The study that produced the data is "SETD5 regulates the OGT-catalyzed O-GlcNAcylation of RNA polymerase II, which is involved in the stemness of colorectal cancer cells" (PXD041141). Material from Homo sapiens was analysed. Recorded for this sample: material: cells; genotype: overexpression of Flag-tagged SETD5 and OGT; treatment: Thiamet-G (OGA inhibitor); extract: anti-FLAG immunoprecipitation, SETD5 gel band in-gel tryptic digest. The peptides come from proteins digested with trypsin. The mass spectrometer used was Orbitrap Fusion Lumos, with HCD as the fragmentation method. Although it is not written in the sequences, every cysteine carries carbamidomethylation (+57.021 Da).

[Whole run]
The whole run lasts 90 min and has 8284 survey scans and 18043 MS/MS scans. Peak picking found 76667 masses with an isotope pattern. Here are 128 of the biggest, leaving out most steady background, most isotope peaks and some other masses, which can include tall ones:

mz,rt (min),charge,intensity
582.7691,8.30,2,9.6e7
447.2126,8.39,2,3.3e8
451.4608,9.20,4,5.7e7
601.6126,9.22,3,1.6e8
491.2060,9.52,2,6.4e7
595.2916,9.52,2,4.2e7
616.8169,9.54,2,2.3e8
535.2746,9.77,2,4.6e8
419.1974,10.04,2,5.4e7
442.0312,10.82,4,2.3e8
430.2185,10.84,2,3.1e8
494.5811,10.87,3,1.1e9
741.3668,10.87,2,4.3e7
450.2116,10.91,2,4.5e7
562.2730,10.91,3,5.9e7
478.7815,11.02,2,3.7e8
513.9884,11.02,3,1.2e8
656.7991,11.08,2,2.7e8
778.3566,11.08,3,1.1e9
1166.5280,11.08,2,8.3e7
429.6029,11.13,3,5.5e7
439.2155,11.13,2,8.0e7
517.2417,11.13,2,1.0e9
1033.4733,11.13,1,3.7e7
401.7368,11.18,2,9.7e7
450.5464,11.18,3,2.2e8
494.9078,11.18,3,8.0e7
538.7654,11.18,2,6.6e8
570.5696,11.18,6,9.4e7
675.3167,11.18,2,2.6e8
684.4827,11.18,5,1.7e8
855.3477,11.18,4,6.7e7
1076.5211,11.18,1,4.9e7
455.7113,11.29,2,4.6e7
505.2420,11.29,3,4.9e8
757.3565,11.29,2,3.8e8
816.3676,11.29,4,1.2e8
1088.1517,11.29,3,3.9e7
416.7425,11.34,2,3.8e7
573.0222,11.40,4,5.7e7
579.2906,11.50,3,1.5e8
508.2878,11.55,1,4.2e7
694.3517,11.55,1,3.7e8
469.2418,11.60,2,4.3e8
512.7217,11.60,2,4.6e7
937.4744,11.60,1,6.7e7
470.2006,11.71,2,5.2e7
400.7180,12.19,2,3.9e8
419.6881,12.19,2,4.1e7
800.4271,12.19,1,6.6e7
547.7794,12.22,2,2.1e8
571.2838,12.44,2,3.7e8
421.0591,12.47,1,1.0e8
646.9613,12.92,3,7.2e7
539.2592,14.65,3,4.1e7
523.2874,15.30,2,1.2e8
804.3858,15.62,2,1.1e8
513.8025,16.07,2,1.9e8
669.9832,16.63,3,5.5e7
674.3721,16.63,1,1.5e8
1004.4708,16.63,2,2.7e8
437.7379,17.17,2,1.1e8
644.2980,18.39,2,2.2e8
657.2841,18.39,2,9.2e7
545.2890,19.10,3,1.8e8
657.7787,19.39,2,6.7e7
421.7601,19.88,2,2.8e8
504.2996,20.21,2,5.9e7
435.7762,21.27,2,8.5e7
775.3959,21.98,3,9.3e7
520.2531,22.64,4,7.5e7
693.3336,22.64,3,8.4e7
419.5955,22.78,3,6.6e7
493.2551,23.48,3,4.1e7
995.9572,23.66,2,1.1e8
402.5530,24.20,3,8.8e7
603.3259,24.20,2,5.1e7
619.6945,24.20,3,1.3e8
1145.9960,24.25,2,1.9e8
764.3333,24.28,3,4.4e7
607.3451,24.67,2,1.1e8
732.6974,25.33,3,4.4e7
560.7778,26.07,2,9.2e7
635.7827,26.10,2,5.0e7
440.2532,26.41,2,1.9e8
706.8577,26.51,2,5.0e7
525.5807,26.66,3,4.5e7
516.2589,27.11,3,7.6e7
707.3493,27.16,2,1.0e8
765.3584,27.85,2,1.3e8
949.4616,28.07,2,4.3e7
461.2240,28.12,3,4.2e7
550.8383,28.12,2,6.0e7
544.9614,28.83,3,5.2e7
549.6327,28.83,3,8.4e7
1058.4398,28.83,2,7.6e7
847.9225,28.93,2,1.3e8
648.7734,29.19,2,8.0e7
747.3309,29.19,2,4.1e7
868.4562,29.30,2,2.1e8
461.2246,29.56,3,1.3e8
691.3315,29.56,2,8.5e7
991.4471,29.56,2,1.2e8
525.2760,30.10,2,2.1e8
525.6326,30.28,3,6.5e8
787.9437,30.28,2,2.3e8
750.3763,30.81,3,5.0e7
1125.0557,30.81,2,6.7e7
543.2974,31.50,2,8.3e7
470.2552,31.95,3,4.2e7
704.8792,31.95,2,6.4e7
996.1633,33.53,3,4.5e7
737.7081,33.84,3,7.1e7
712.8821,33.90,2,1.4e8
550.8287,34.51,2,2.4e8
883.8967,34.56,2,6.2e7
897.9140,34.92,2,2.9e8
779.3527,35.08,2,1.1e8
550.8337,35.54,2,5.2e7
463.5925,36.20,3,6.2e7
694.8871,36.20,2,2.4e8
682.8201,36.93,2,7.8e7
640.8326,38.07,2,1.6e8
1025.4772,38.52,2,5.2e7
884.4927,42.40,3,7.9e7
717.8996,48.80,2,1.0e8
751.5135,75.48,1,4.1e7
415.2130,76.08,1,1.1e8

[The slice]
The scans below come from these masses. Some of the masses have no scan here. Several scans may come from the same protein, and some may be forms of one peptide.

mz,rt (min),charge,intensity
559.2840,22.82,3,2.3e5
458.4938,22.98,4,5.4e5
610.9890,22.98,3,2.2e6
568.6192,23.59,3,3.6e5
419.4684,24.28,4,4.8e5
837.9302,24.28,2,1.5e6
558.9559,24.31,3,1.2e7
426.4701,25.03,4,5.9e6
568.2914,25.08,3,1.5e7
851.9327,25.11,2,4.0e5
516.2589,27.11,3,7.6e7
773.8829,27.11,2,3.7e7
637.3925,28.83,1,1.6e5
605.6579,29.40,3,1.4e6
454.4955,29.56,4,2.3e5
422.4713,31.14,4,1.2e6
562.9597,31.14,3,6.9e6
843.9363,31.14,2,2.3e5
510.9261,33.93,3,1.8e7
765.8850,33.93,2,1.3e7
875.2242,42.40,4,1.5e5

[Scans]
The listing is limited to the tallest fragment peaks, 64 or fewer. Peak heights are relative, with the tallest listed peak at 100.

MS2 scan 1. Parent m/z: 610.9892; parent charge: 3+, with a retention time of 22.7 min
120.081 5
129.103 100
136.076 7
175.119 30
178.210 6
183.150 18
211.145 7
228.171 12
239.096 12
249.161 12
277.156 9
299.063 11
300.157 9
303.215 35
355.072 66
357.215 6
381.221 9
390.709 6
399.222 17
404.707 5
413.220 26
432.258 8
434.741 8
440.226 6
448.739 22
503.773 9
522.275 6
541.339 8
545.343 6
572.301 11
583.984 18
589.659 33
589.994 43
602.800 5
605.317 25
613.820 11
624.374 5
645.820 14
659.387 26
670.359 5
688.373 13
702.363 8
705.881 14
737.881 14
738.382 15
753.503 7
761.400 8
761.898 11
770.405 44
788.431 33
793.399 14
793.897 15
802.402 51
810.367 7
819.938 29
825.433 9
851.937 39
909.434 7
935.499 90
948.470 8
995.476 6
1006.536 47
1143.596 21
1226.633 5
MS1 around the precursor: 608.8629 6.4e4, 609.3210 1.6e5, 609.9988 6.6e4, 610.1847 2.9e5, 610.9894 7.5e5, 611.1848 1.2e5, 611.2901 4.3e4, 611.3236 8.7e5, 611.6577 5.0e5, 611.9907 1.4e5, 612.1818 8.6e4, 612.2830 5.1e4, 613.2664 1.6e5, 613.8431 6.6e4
Peak identities:
ion	m/z
y1 +R	175.119
y2 +K	303.215
y3 +E	432.258
y4 +L	545.343
y5 +N	659.387
y6 +E	788.431
y7 +F	935.499
y8 +A	1006.536
y8²⁺	503.773
y9 +H	1143.596
y9²⁺	572.301
y10²⁺ +M(ox)	645.820
y11²⁺ +I	702.363
y12²⁺ +A	737.881
y13²⁺ +E	802.402
y14²⁺ +V	851.937
b2 +KV	228.171
b3 +E	357.215
b5 +AI	541.339
b6 +M(ox)	688.373
b7 +H	825.433
b7²⁺	413.220
b8²⁺ +A	448.739
b9²⁺ +F	522.275
y10-CH4SO	1226.633
y10-CH4SO²⁺	613.820
y12-CH4SO²⁺	705.881
y13-CH4SO²⁺	770.405
y13-H2O²⁺	793.399
y13-NH3²⁺	793.897
y14-CH4SO²⁺	819.938
b2-NH3	211.145
b6-CH4SO	624.374
b6-H2O	670.359
b7-NH3²⁺	404.707
b8-NH3²⁺	440.226
prec-CH4SO³⁺	589.659
prec-NH3³⁺	605.317
int. VEA	300.157
F immonium	120.081
prec-CH4SO³⁺ iso1	589.994
y12²⁺ iso1	738.382
Sequence: KVEAIM(ox)HAFENLEKR
Est. probability: 0.99
Could also be: none found

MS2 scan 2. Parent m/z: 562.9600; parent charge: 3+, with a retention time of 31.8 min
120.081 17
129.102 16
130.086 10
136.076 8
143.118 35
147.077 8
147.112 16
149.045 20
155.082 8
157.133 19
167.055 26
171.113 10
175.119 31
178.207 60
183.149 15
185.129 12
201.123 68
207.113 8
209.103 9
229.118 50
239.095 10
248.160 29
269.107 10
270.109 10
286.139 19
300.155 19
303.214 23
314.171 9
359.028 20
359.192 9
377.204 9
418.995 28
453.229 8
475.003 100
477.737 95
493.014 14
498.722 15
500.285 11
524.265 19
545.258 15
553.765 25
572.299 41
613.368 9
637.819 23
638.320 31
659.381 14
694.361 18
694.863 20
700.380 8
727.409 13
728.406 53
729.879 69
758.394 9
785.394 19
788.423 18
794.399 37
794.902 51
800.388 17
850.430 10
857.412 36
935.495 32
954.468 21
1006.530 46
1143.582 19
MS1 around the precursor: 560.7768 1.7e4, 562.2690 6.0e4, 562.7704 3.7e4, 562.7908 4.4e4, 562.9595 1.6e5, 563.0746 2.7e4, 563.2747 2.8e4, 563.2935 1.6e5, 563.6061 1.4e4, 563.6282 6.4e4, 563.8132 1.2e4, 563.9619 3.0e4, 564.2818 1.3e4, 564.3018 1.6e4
Compared with scan 1, the neutral mass is about 144.09 Da lighter. Shared peaks include scan 1's y1, y2, y5, y6, y7, y8, y9 and y9²⁺.
Peak identities:
ion	m/z
y1 +R	175.119
y2 +K	303.214
y5 +NLE	659.381
y6 +E	788.423
y7 +F	935.495
y8 +A	1006.530
y9 +H	1143.582
y9²⁺	572.299
y10²⁺ +M	637.819
y11²⁺ +I	694.361
y12²⁺ +A	729.879
y13²⁺ +E	794.399
b2 +VE	229.118
b3 +A	300.155
y13-H2O²⁺	785.394
a2	201.123
int. EAI	314.171
int. AIMH	453.229
F immonium	120.081
y10²⁺ iso1	638.320
y11²⁺ iso1	694.863
y13²⁺ iso1	794.902
Sequence: VEAIMHAFENLEKR
Est. probability: 0.99
Could also be: none found

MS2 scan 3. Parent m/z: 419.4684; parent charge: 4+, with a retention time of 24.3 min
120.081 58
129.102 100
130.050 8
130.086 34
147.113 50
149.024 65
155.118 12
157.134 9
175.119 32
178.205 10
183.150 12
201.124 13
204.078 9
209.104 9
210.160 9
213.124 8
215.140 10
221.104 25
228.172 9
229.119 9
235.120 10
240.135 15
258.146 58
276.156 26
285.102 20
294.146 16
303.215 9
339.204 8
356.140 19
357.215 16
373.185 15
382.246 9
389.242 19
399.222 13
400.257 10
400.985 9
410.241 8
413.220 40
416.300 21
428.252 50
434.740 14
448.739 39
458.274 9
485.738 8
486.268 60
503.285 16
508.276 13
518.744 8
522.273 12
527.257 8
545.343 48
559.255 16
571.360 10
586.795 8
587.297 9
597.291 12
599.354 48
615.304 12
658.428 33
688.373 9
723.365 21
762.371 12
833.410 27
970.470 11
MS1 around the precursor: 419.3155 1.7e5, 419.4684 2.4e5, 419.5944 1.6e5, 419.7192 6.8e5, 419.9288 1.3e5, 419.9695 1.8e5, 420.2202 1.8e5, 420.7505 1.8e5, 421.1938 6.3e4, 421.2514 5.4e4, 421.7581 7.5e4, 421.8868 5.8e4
Relative to scan 1, the neutral mass is about 156.10 Da lighter. Recurring here: that scan's b2, b3, b6, b7²⁺, b8²⁺ and b9²⁺. Shifted by that mass: scan 1's y2 to 147.113 (y1 here), y3 to 276.156 (y2 here), y4 to 389.242 (y3 here), y5 to 503.285 (y4 here).
Peak identities:
ion	m/z
y1 +K	147.113
y2 +E	276.156
y3 +L	389.242
y4 +N	503.285
b2 +KV	228.172
b3 +E	357.215
b4 +A	428.252
b6 +IM(ox)	688.373
b7²⁺ +H	413.220
b8²⁺ +A	448.739
b9²⁺ +F	522.273
b10²⁺ +E	586.795
y1-H2O	129.102
y1-NH3	130.086
y2-H2O	258.146
y5-NH3	615.304
y6-NH3	762.371
y7-NH3	833.410
y8-NH3	970.470
y8-NH3²⁺	485.738
y9-NH3²⁺	559.255
b2-H2O	210.160
b3-H2O	339.204
b4-H2O	410.241
a4	400.257
int. VE-CO	201.124
int. HA	209.104
int. VE	229.119
int. M(ox)H	285.102
int. M(ox)HA	356.140
F immonium	120.081
b10²⁺ iso1	587.297
Sequence: KVEAIM(ox)HAFENLEK
Est. probability: 0.99
Could also be: none found

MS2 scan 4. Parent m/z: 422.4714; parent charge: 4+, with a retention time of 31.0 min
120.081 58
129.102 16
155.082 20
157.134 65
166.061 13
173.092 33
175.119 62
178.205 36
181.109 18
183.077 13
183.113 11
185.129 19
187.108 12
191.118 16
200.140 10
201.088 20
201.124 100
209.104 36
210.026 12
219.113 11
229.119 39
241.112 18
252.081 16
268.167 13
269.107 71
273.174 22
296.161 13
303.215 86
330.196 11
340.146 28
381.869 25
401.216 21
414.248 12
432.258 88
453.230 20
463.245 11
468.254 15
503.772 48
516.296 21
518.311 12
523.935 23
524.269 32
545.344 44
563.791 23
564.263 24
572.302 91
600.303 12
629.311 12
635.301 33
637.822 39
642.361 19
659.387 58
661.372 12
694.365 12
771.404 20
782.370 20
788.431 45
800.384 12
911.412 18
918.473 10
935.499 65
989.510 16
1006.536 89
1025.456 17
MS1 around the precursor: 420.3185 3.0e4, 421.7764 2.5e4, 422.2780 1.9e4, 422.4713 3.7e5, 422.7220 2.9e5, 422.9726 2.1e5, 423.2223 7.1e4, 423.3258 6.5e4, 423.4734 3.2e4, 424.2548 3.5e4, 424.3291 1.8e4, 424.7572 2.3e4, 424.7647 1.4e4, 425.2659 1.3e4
The same neutral mass as scan 2, in a different charge state. Recurring here: scan 2's y2, y5, y6, y7, y8, y9²⁺, y10²⁺ and y11²⁺.
Peak identities:
ion	m/z
y1 +R	175.119
y2 +K	303.215
y3 +E	432.258
y4 +L	545.344
y4²⁺	273.174
y5 +N	659.387
y5²⁺	330.196
y6 +E	788.431
y7 +F	935.499
y7²⁺	468.254
y8 +A	1006.536
y8²⁺	503.772
y9²⁺ +H	572.302
y9³⁺	381.869
y10²⁺ +M	637.822
y11²⁺ +I	694.365
y11³⁺	463.245
b2 +VE	229.119
y3-H2O	414.248
y5-NH3	642.361
y6-NH3	771.404
y7-NH3	918.473
y8-NH3	989.510
y9-NH3²⁺	563.791
y10-NH3²⁺	629.311
a2	201.124
int. AI-CO	157.134
int. EA-CO	173.092
int. HA-CO	181.109
int. EA-H2O	183.077
int. AI	185.129
int. AF-CO	191.118
int. EA	201.088
int. HA	209.104
int. AF	219.113
int. MH-CO	241.112
int. MH	269.107
int. MHA	340.146
int. AIMH	453.230
F immonium	120.081
Sequence: VEAIMHAFENLEKR
Est. probability: 0.99
Could also be: none found

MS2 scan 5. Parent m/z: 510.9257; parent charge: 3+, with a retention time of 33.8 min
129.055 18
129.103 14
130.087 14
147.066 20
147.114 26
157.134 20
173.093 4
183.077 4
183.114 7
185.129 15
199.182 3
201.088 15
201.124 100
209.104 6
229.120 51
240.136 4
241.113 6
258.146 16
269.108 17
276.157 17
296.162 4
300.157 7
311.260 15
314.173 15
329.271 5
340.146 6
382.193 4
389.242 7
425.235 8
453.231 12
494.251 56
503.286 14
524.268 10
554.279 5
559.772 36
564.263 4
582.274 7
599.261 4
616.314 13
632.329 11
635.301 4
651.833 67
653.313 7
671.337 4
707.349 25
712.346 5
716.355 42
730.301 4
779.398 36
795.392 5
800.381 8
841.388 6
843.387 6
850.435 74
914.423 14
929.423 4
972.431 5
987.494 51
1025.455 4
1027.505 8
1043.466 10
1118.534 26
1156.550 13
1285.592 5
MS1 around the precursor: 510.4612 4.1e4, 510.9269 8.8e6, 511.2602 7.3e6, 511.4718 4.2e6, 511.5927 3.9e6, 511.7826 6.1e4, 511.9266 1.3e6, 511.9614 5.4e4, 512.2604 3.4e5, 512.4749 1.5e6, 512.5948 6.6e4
Relative to scan 4, this peptide measures about 156.10 Da lighter. The peaks in common include scan 4's b2. Shifted by that mass: scan 4's y2 to 147.114 (y1 here), y3 to 276.157 (y2 here), y4 to 389.242 (y3 here), y5 to 503.286 (y4 here), y6 to 632.329 (y5 here).
Peak identities:
ion	m/z
y1 +K	147.114
y2 +E	276.157
y3 +L	389.242
y4 +N	503.286
y5 +E	632.329
y6 +F	779.398
y7 +A	850.435
y8 +H	987.494
y8²⁺	494.251
y9 +M	1118.534
y9²⁺	559.772
y10²⁺ +I	616.314
y11²⁺ +A	651.833
y12²⁺ +E	716.355
b2 +VE	229.120
b3 +A	300.157
y1-H2O	129.103
y1-NH3	130.087
y2-H2O	258.146
y12-H2O²⁺	707.349
a2	201.124
int. AI-CO	157.134
int. EA-CO	173.093
int. EA-H2O	183.077
int. AI	185.129
int. EA	201.088
int. HA	209.104
int. MH-CO	241.113
int. MH	269.108
int. EAI-H2O	296.162
int. EAI	314.173
int. MHA	340.146
int. IMH	382.193
int. AIMH	453.231
Sequence: VEAIMHAFENLEK
Est. probability: 0.99
Could also be: none found

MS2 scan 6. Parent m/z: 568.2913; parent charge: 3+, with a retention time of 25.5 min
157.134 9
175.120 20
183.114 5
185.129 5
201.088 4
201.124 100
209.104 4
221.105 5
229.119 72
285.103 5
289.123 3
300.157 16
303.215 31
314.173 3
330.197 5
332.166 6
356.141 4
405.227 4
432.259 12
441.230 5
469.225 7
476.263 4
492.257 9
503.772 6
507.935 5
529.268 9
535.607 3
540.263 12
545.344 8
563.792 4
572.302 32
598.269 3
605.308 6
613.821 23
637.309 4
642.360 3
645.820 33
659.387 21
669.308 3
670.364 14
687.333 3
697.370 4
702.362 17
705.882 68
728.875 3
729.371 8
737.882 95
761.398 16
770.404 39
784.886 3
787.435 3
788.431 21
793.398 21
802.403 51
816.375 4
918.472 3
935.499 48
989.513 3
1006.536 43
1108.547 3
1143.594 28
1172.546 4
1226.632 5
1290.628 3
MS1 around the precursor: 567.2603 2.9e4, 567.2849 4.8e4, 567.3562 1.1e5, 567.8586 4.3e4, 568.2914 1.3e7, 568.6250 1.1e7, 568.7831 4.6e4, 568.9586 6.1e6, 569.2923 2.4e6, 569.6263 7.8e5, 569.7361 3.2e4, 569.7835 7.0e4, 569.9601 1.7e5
Compared with scan 2, this peptide measures about 15.99 Da heavier. Recurring here: scan 2's y1, y2, y5, y6, y7, y8, y9 and y9²⁺. Shifted by that mass, divided by the ion's charge: scan 2's y10²⁺ to 645.820, y11²⁺ to 702.362, y12²⁺ to 737.882, y13²⁺ to 802.403.
Peak identities:
ion	m/z
y1 +R	175.120
y2 +K	303.215
y3 +E	432.259
y4 +L	545.344
y5 +N	659.387
y5²⁺	330.197
y6 +E	788.431
y7 +F	935.499
y8 +A	1006.536
y8²⁺	503.772
y9 +H	1143.594
y9²⁺	572.302
y10 +M(ox)	1290.628
y10²⁺	645.820
y11²⁺ +I	702.362
y12²⁺ +A	737.882
y12³⁺	492.257
y13²⁺ +E	802.403
b2 +VE	229.119
b3 +A	300.157
y5-NH3	642.360
y7-NH3	918.472
y8-NH3	989.513
y9-NH3²⁺	563.792
y10-CH4SO	1226.632
y10-CH4SO²⁺	613.821
y10-NH3²⁺	637.309
y11-CH4SO²⁺	670.364
y12-CH4SO²⁺	705.882
y12-H2O²⁺	728.875
y12-NH3²⁺	729.371
y13-CH4SO²⁺	770.404
y13-H2O²⁺	793.398
a2	201.124
int. AI-CO	157.134
int. AI	185.129
int. EA	201.088
int. HA	209.104
int. M(ox)H	285.103
int. EAI	314.173
int. AIM(ox)	332.166
int. M(ox)HA	356.141
int. AIM(ox)H	469.225
Sequence: VEAIM(ox)HAFENLEKR
Est. probability: 0.99
Could also be: none found

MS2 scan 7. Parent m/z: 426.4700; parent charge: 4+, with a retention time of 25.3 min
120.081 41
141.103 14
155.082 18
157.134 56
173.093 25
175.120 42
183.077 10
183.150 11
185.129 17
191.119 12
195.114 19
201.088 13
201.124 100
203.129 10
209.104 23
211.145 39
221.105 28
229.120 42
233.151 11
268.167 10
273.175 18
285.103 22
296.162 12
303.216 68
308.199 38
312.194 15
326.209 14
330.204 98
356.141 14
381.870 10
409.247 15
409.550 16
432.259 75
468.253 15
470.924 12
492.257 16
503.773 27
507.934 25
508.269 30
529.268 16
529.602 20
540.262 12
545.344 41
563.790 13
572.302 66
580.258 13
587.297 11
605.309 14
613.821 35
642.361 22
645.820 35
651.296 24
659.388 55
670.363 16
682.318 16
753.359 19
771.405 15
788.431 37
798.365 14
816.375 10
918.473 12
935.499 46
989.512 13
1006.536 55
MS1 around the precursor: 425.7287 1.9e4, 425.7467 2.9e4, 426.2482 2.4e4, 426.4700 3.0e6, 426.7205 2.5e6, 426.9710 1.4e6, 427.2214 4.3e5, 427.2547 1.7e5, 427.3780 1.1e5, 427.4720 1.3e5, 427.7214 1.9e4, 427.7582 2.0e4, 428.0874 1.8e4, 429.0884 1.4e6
The same neutral mass as scan 6, at another charge and at about the same time. Recurring here: that scan's y5, y6, y7, y8, y8²⁺, y9²⁺, y10²⁺ and y12³⁺.
Peak identities:
ion	m/z
y1 +R	175.120
y2 +K	303.216
y3 +E	432.259
y4 +L	545.344
y4²⁺	273.175
y5 +N	659.388
y6 +E	788.431
y7 +F	935.499
y7²⁺	468.253
y8 +A	1006.536
y8²⁺	503.773
y9²⁺ +H	572.302
y9³⁺	381.870
y10²⁺ +M(ox)	645.820
y12³⁺ +AI	492.257
b2 +VE	229.120
y5-NH3	642.361
y6-NH3	771.405
y7-NH3	918.473
y8-NH3	989.512
y9-NH3²⁺	563.790
y10-CH4SO²⁺	613.821
a2	201.124
int. AI-CO	157.134
int. EA-CO	173.093
int. EA-H2O	183.077
int. AI	185.129
int. EA	201.088
int. HA	209.104
int. M(ox)H	285.103
int. M(ox)HA	356.141
F immonium	120.081
Sequence: VEAIM(ox)HAFENLEKR
Est. probability: 0.99
Could also be: none found

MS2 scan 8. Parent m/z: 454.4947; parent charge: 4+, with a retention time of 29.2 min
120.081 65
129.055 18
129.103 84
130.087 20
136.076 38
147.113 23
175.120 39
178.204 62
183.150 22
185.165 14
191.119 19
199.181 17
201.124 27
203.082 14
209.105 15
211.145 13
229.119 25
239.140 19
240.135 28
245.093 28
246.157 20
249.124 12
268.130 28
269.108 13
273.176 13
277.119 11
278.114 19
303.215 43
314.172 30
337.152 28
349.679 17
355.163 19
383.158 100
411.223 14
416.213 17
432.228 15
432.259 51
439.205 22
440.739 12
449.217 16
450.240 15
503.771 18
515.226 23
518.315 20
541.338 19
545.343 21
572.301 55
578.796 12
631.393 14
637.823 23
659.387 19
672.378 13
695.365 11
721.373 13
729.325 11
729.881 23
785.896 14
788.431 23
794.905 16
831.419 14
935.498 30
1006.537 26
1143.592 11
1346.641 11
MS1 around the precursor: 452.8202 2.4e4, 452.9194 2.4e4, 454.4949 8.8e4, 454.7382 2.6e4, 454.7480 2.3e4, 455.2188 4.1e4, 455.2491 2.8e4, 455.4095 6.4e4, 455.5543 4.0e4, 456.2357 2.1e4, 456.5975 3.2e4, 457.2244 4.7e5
Relative to scan 1, the neutral mass is about 16.00 Da lighter. Shared peaks include scan 1's y4, y5, y6, y7, y8, y8²⁺, y9 and y9²⁺. Shifted by that mass, divided by the ion's charge: that scan's b6 to 672.378, b8²⁺ to 440.739, y10²⁺ to 637.823, y12²⁺ to 729.881.
Peak identities:
ion	m/z
y1 +R	175.120
y2 +K	303.215
y3 +E	432.259
y4 +L	545.343
y4²⁺	273.176
y5 +N	659.387
y6 +E	788.431
y7 +F	935.498
y8 +A	1006.537
y8²⁺	503.771
y9 +H	1143.592
y9²⁺	572.301
y10²⁺ +M	637.823
y12²⁺ +AI	729.881
b5	541.338
b6 +M	672.378
b8²⁺ +HA	440.739
b10²⁺ +FE	578.796
y12-NH3²⁺	721.373
y13-NH3²⁺	785.896
b2-NH3	211.145
b4-NH3	411.223
b8-NH3²⁺	432.228
prec-NH3⁴⁺	450.240
int. EAI	314.172
F immonium	120.081
Sequence: KVEAIMHAFENLEKR
Est. probability: 0.99
Could also be: none found

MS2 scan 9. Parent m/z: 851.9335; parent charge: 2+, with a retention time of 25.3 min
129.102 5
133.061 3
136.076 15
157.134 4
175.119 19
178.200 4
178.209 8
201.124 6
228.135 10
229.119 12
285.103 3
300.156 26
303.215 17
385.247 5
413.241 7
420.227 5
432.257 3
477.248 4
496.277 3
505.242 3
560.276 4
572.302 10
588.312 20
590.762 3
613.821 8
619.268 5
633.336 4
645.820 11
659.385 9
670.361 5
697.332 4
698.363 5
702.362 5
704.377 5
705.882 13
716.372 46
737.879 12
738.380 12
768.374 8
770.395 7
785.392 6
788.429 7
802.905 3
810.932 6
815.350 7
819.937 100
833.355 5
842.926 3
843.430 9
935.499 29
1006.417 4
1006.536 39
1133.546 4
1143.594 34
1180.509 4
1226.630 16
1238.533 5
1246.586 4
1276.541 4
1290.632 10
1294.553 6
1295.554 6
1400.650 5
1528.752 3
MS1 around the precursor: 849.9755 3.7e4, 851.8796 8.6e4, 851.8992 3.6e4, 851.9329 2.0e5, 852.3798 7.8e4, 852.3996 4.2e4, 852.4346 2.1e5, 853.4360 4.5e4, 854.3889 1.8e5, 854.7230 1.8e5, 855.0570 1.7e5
The same neutral mass as scan 6, in a different charge state and at about the same time. Recurring here: scan 6's y7, y8, y9, y9²⁺, y10, y10²⁺, y11²⁺ and y12²⁺.
Peak identities:
ion	m/z
y1 +R	175.119
y2 +K	303.215
y3 +E	432.257
y5 +NL	659.385
y6 +E	788.429
y7 +F	935.499
y8 +A	1006.536
y9 +H	1143.594
y9²⁺	572.302
y10 +M(ox)	1290.632
y10²⁺	645.820
y11²⁺ +I	702.362
y12²⁺ +A	737.879
b2 +VE	229.119
b3 +A	300.156
b4 +I	413.241
b5 +M(ox)	560.276
b6 +H	697.332
b7 +A	768.374
b12	1400.650
b13 +K	1528.752
y10-CH4SO	1226.630
y10-CH4SO²⁺	613.821
y11-CH4SO²⁺	670.361
y12-CH4SO²⁺	705.882
b5-CH4SO	496.277
b6-CH4SO	633.336
b7-CH4SO	704.377
a2	201.124
a4	385.247
prec-CH4SO²⁺	819.937
prec-H2O²⁺	842.926
int. NL	228.135
int. M(ox)H	285.103
y12²⁺ iso1	738.380
Sequence: VEAIM(ox)HAFENLEKR
Est. probability: 0.99
Could also be: none found

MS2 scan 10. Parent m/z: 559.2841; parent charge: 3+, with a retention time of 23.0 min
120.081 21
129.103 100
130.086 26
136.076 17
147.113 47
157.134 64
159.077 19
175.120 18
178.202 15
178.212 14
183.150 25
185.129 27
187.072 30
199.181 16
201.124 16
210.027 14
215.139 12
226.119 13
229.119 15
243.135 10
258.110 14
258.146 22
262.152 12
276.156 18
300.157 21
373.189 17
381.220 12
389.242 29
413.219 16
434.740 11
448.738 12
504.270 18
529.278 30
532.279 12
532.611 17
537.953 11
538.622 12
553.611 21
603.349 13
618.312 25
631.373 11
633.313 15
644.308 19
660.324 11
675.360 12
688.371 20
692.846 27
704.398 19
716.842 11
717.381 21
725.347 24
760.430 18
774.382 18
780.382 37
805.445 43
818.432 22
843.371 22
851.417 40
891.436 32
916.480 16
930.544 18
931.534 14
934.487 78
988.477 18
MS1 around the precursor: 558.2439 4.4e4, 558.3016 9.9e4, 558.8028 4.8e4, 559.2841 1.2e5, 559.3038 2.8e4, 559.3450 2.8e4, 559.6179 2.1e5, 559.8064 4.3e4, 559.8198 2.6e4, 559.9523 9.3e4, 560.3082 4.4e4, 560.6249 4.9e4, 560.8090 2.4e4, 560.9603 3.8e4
Against scan 3, this peptide measures about 0.99 Da heavier. Recurring here: scan 3's b6, b7²⁺, b8²⁺, y1, y2 and y3. Shifted by that mass: that scan's y4 to 504.270.
Peak identities:
ion	m/z
y1 +K	147.113
y2 +E	276.156
y3 +L	389.242
y4 +N(deam)	504.270
y5 +E	633.313
y6 +F	780.382
y7 +A	851.417
y8 +H	988.477
y11²⁺ +AIM(ox)	660.324
y13²⁺ +VE	774.382
b6	688.371
b7²⁺ +H	413.219
b8²⁺ +A	448.738
b11²⁺ +FEN(deam)	644.308
y1-H2O	129.103
y1-NH3	130.086
y2-H2O	258.146
prec-CH4SO³⁺	537.953
prec-NH3³⁺	553.611
int. VEA	300.157
F immonium	120.081
Sequence: KVEAIM(ox)HAFEN(deam)LEK
Est. probability: 0.99
Could also be: none found

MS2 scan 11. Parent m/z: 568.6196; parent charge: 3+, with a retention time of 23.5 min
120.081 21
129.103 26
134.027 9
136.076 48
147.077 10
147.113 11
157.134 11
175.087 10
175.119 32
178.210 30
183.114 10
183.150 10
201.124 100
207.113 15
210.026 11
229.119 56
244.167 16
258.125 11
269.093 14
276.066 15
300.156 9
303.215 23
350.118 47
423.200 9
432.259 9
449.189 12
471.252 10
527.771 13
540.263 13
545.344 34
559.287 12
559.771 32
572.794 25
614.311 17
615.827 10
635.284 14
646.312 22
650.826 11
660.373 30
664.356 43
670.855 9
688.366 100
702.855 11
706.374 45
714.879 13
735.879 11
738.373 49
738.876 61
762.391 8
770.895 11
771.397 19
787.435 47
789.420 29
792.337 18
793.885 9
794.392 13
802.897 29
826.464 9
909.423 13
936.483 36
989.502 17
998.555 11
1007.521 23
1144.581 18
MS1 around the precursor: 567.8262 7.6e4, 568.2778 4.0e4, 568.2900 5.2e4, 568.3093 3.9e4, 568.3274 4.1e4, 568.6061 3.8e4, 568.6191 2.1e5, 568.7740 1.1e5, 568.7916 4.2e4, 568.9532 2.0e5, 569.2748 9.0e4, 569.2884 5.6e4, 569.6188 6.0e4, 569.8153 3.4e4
Relative to scan 9, this peptide measures about 0.98 Da heavier. Recurring here: scan 9's b2, b3, y1, y2 and y3. Moved by the same mass: that scan's y5 to 660.373, y6 to 789.420, y7 to 936.483, y8 to 1007.521, y9 to 1144.581.
Peak identities:
ion	m/z
y1 +R	175.119
y2 +K	303.215
y3 +E	432.259
y4 +L	545.344
y5 +N(deam)	660.373
y6 +E	789.420
y7 +F	936.483
y8 +A	1007.521
y9 +H	1144.581
y9²⁺	572.794
y10²⁺ +M(ox)	646.312
y11²⁺ +I	702.855
y12²⁺ +A	738.373
y13²⁺ +E	802.897
b2 +VE	229.119
b3 +A	300.156
y6-H2O	771.397
y8-H2O	989.502
y10-CH4SO²⁺	614.311
y11-CH4SO²⁺	670.855
y12-CH4SO²⁺	706.374
y13-CH4SO²⁺	770.895
y13-H2O²⁺	793.885
a2	201.124
F immonium	120.081
y12²⁺ iso1	738.876
y13-H2O²⁺ iso1	794.392
Sequence: VEAIM(ox)HAFEN(deam)LEKR
Est. probability: 0.99
Could also be: none found

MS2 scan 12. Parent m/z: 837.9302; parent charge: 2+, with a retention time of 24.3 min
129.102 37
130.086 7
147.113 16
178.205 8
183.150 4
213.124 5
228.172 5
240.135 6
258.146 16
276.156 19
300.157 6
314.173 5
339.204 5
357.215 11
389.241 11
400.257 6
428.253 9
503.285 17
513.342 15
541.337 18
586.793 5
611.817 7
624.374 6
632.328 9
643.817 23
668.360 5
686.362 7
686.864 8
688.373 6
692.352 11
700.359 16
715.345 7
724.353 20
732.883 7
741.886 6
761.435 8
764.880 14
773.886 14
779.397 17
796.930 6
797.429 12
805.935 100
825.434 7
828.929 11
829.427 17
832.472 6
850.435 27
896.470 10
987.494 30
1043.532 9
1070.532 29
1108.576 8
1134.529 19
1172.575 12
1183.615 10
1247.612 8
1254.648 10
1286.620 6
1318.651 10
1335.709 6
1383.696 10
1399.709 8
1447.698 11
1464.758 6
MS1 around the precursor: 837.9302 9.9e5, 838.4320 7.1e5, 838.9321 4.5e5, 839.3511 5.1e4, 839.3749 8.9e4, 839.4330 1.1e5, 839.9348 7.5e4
Same neutral mass as scan 3, in a different charge state and at about the same time. The peaks in common include scan 3's b3, b4, b6, b10²⁺, y1, y2, y3 and y4.
Peak identities:
ion	m/z
y1 +K	147.113
y2 +E	276.156
y3 +L	389.241
y4 +N	503.285
y5 +E	632.328
y6 +F	779.397
y7 +A	850.435
y8 +H	987.494
y9 +M(ox)	1134.529
y10 +I	1247.612
y11 +A	1318.651
y12 +E	1447.698
y12²⁺	724.353
y13²⁺ +V	773.886
b2 +KV	228.172
b3 +E	357.215
b4 +A	428.253
b5 +I	541.337
b6 +M(ox)	688.373
b7 +H	825.434
b8 +A	896.470
b9 +F	1043.532
b10 +E	1172.575
b10²⁺	586.793
b11 +N	1286.620
b11²⁺	643.817
b12 +L	1399.709
b12²⁺	700.359
b13²⁺ +E	764.880
y1-H2O	129.102
y1-NH3	130.086
y2-H2O	258.146
y9-CH4SO	1070.532
y10-CH4SO	1183.615
y11-CH4SO	1254.648
y12-CH4SO	1383.696
y12-CH4SO²⁺	692.352
y12-H2O²⁺	715.345
y13-CH4SO²⁺	741.886
b3-H2O	339.204
b6-CH4SO	624.374
b7-CH4SO	761.435
b8-CH4SO	832.472
b10-CH4SO	1108.576
b12-CH4SO	1335.709
b13-CH4SO	1464.758
a4	400.257
a5	513.342
prec-CH4SO²⁺	805.935
prec-H2O²⁺	828.929
prec-NH3²⁺	829.427
int. VEA	300.157
int. EAI	314.173
Sequence: KVEAIM(ox)HAFENLEK
Est. probability: 0.99
Could also be: none found

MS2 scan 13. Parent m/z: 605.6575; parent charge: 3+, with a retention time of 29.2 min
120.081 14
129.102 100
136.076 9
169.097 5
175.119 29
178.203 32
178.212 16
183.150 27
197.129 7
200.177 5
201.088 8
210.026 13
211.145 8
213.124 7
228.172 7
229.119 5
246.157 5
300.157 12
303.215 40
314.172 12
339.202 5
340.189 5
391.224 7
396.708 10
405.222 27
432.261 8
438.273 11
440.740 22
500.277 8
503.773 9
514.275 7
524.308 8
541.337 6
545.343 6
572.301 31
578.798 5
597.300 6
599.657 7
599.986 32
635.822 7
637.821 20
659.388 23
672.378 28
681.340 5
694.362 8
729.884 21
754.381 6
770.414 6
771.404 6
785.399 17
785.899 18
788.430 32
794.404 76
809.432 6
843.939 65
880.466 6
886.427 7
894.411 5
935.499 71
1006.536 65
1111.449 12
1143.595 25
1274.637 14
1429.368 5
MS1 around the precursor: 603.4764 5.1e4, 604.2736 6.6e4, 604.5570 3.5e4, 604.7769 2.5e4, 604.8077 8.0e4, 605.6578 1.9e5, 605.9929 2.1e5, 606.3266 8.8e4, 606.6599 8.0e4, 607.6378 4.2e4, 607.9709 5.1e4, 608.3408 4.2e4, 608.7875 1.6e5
Same neutral mass as scan 8, at another charge and at about the same time. Recurring here: scan 8's y6, y7, y8, y8²⁺, y9, y9²⁺, y10²⁺ and y12²⁺.
Peak identities:
ion	m/z
y1 +R	175.119
y2 +K	303.215
y3 +E	432.261
y4 +L	545.343
y5 +N	659.388
y6 +E	788.430
y7 +F	935.499
y8 +A	1006.536
y8²⁺	503.773
y9 +H	1143.595
y9²⁺	572.301
y10 +M	1274.637
y10²⁺	637.821
y11²⁺ +I	694.362
y12²⁺ +A	729.884
y13²⁺ +E	794.404
y14²⁺ +V	843.939
b2 +KV	228.172
b5 +EAI	541.337
b6 +M	672.378
b7 +H	809.432
b7²⁺	405.222
b8²⁺ +A	440.740
b9²⁺ +F	514.275
b10²⁺ +E	578.798
b11²⁺ +N	635.822
y6-H2O	770.414
y6-NH3	771.404
y13-H2O²⁺	785.399
y13-NH3²⁺	785.899
b2-NH3	211.145
b3-H2O	339.202
b3-NH3	340.189
b5-NH3	524.308
b7-NH3²⁺	396.708
a2	200.177
prec-H2O³⁺	599.657
prec-NH3³⁺	599.986
int. EA	201.088
int. VE	229.119
int. VEA	300.157
int. EAI	314.172
F immonium	120.081
Sequence: KVEAIMHAFENLEKR
Est. probability: 0.99
Could also be: none found

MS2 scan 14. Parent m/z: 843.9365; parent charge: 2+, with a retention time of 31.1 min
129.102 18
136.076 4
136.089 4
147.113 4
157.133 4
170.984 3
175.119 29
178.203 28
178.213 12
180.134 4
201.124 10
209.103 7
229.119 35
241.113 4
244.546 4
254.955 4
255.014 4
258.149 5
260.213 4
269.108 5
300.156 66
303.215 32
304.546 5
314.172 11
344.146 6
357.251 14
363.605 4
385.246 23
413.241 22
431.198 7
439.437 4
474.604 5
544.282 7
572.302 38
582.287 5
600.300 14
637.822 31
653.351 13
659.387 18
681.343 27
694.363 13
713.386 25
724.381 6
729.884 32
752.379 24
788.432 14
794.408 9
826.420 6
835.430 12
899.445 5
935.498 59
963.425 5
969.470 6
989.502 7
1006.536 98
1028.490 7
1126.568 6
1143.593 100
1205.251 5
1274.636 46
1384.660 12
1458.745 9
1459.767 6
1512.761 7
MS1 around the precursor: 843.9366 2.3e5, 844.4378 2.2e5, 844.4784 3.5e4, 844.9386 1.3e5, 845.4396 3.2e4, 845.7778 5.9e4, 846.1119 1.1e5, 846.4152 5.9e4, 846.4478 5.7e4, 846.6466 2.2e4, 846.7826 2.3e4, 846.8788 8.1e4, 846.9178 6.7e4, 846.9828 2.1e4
The same neutral mass as scan 2, at another charge. Recurring here: that scan's y7, y8, y9, y9²⁺, y10²⁺, y11²⁺, y12²⁺ and y13²⁺.
Peak identities:
ion	m/z
y1 +R	175.119
y2 +K	303.215
y5 +NLE	659.387
y6 +E	788.432
y7 +F	935.498
y8 +A	1006.536
y9 +H	1143.593
y9²⁺	572.302
y10 +M	1274.636
y10²⁺	637.822
y11²⁺ +I	694.363
y12 +A	1458.745
y12²⁺	729.884
y13²⁺ +E	794.408
b2 +VE	229.119
b3 +A	300.156
b4 +I	413.241
b5 +M	544.282
b6 +H	681.343
b7 +A	752.379
b8 +F	899.445
b9 +E	1028.490
b12 +NLE	1384.660
b13 +K	1512.761
y8-NH3	989.502
y9-NH3	1126.568
a2	201.124
a4	385.246
a6	653.351
a7	724.381
prec-NH3²⁺	835.430
int. HA	209.103
int. MH-CO	241.113
int. MH	269.108
int. EAI	314.172
Sequence: VEAIMHAFENLEKR
Est. probability: 0.99
Could also be: none found

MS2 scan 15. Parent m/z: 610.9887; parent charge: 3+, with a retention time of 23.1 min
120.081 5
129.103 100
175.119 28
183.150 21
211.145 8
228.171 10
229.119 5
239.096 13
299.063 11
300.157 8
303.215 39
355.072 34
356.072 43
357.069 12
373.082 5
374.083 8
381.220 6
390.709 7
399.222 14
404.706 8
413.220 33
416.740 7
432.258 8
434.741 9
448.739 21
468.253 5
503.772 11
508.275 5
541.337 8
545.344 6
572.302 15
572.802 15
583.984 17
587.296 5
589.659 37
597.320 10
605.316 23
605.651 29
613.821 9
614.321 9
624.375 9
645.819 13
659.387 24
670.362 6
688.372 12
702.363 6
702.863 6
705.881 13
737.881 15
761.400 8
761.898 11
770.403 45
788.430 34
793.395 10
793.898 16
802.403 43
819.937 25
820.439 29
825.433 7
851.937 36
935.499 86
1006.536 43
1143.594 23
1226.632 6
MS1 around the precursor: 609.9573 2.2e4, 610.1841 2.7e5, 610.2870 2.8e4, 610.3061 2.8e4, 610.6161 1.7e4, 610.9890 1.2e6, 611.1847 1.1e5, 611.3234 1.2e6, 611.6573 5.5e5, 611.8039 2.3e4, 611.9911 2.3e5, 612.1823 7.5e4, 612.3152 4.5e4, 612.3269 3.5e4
Same precursor as scan 1 and at about the same time. Shared peaks include that scan's y8²⁺, y9, y9²⁺, y10²⁺, y11²⁺, y12²⁺, y13²⁺ and y14²⁺.
Peak identities:
ion	m/z
y1 +R	175.119
y2 +K	303.215
y3 +E	432.258
y4 +L	545.344
y5 +N	659.387
y6 +E	788.430
y7 +F	935.499
y7²⁺	468.253
y8 +A	1006.536
y8²⁺	503.772
y9 +H	1143.594
y9²⁺	572.302
y10²⁺ +M(ox)	645.819
y11²⁺ +I	702.363
y12²⁺ +A	737.881
y13²⁺ +E	802.403
y14²⁺ +V	851.937
b2 +KV	228.171
b5 +EAI	541.337
b6 +M(ox)	688.372
b7 +H	825.433
b7²⁺	413.220
b8²⁺ +A	448.739
y10-CH4SO	1226.632
y10-CH4SO²⁺	613.821
y12-CH4SO²⁺	705.881
y13-CH4SO²⁺	770.403
y13-H2O²⁺	793.395
y14-CH4SO²⁺	819.937
b2-NH3	211.145
b6-CH4SO	624.375
b6-H2O	670.362
b7-NH3²⁺	404.706
prec-CH4SO³⁺	589.659
prec-NH3³⁺	605.316
int. VE	229.119
int. VEA	300.157
F immonium	120.081
y9²⁺ iso1	572.802
prec-NH3³⁺ iso1	605.651
y10-CH4SO²⁺ iso1	614.321
y11²⁺ iso1	702.863
y13-H2O²⁺ iso1	793.898
y14-CH4SO²⁺ iso1	820.439
Sequence: KVEAIM(ox)HAFENLEKR
Est. probability: 0.99
Could also be: none found

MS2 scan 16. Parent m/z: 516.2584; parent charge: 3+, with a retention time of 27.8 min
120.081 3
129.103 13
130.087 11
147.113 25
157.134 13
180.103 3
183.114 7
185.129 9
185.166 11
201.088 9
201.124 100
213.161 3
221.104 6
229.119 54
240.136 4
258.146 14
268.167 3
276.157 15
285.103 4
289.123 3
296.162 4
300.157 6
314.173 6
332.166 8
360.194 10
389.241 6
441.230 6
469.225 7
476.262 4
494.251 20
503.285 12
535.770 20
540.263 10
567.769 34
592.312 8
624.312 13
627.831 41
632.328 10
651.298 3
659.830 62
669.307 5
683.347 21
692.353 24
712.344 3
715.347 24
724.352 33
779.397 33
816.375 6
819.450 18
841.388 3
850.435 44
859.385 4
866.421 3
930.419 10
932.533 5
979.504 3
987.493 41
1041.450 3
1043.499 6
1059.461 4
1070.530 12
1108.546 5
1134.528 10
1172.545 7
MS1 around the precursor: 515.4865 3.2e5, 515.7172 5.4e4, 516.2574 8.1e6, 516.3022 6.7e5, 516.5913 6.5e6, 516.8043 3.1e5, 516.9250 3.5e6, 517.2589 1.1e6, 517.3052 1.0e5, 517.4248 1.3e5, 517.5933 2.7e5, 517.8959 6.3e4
Compared with scan 5, the neutral mass is about 16.00 Da heavier. The peaks in common include scan 5's y2, y3, y4, y5, y6, y7, y8 and y8²⁺. Moved by the same mass, divided by the ion's charge: that scan's y9 to 1134.528, y9²⁺ to 567.769, y10²⁺ to 624.312, y11²⁺ to 659.830, y12²⁺ to 724.352.
Peak identities:
ion	m/z
y1 +K	147.113
y2 +E	276.157
y3 +L	389.241
y4 +N	503.285
y5 +E	632.328
y6 +F	779.397
y7 +A	850.435
y8 +H	987.493
y8²⁺	494.251
y9 +M(ox)	1134.528
y9²⁺	567.769
y10²⁺ +I	624.312
y11²⁺ +A	659.830
y12²⁺ +E	724.352
b2 +VE	229.119
b3 +A	300.157
y1-H2O	129.103
y1-NH3	130.087
y2-H2O	258.146
y9-CH4SO	1070.530
y9-CH4SO²⁺	535.770
y10-CH4SO²⁺	592.312
y11-CH4SO²⁺	627.831
y12-CH4SO²⁺	692.353
y12-H2O²⁺	715.347
a2	201.124
int. AI-CO	157.134
int. AI	185.129
int. EA	201.088
int. M(ox)H	285.103
int. EAI-H2O	296.162
int. EAI	314.173
int. AIM(ox)	332.166
int. AIM(ox)H	469.225
F immonium	120.081
Sequence: VEAIM(ox)HAFENLEK
Est. probability: 0.99
Could also be: none found

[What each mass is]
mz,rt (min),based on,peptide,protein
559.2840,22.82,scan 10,KVEAIM(ox)HAFEN(deam)LEK,SETD5
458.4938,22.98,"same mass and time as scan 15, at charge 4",KVEAIM(ox)HAFENLEKR,SETD5
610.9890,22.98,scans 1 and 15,KVEAIM(ox)HAFENLEKR,SETD5
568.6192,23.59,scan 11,VEAIM(ox)HAFEN(deam)LEKR,SETD5
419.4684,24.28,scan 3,KVEAIM(ox)HAFENLEK,SETD5
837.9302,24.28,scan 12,KVEAIM(ox)HAFENLEK,SETD5
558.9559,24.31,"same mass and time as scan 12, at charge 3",KVEAIM(ox)HAFENLEK,SETD5
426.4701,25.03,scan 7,VEAIM(ox)HAFENLEKR,SETD5
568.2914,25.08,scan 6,VEAIM(ox)HAFENLEKR,SETD5
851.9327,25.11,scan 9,VEAIM(ox)HAFENLEKR,SETD5
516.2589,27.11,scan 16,VEAIM(ox)HAFENLEK,SETD5
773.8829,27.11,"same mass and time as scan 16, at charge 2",VEAIM(ox)HAFENLEK,SETD5
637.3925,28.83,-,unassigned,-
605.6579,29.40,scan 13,KVEAIMHAFENLEKR,SETD5
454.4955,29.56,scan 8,KVEAIMHAFENLEKR,SETD5
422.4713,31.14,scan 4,VEAIMHAFENLEKR,SETD5
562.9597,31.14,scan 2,VEAIMHAFENLEKR,SETD5
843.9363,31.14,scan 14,VEAIMHAFENLEKR,SETD5
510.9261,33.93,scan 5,VEAIMHAFENLEK,SETD5
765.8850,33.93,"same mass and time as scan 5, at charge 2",VEAIMHAFENLEK,SETD5
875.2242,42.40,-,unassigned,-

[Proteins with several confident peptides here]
- Scans 1, 2, 3, 4, 5, 6, 7, 8, 9, 10, 11, 12, 13, 14, 15 and 16: 4 peptides of Histone-lysine N-methyltransferase SETD5 (SETD5, Q9C0A6). These scans cover residues 514-528 of its 1442 residues.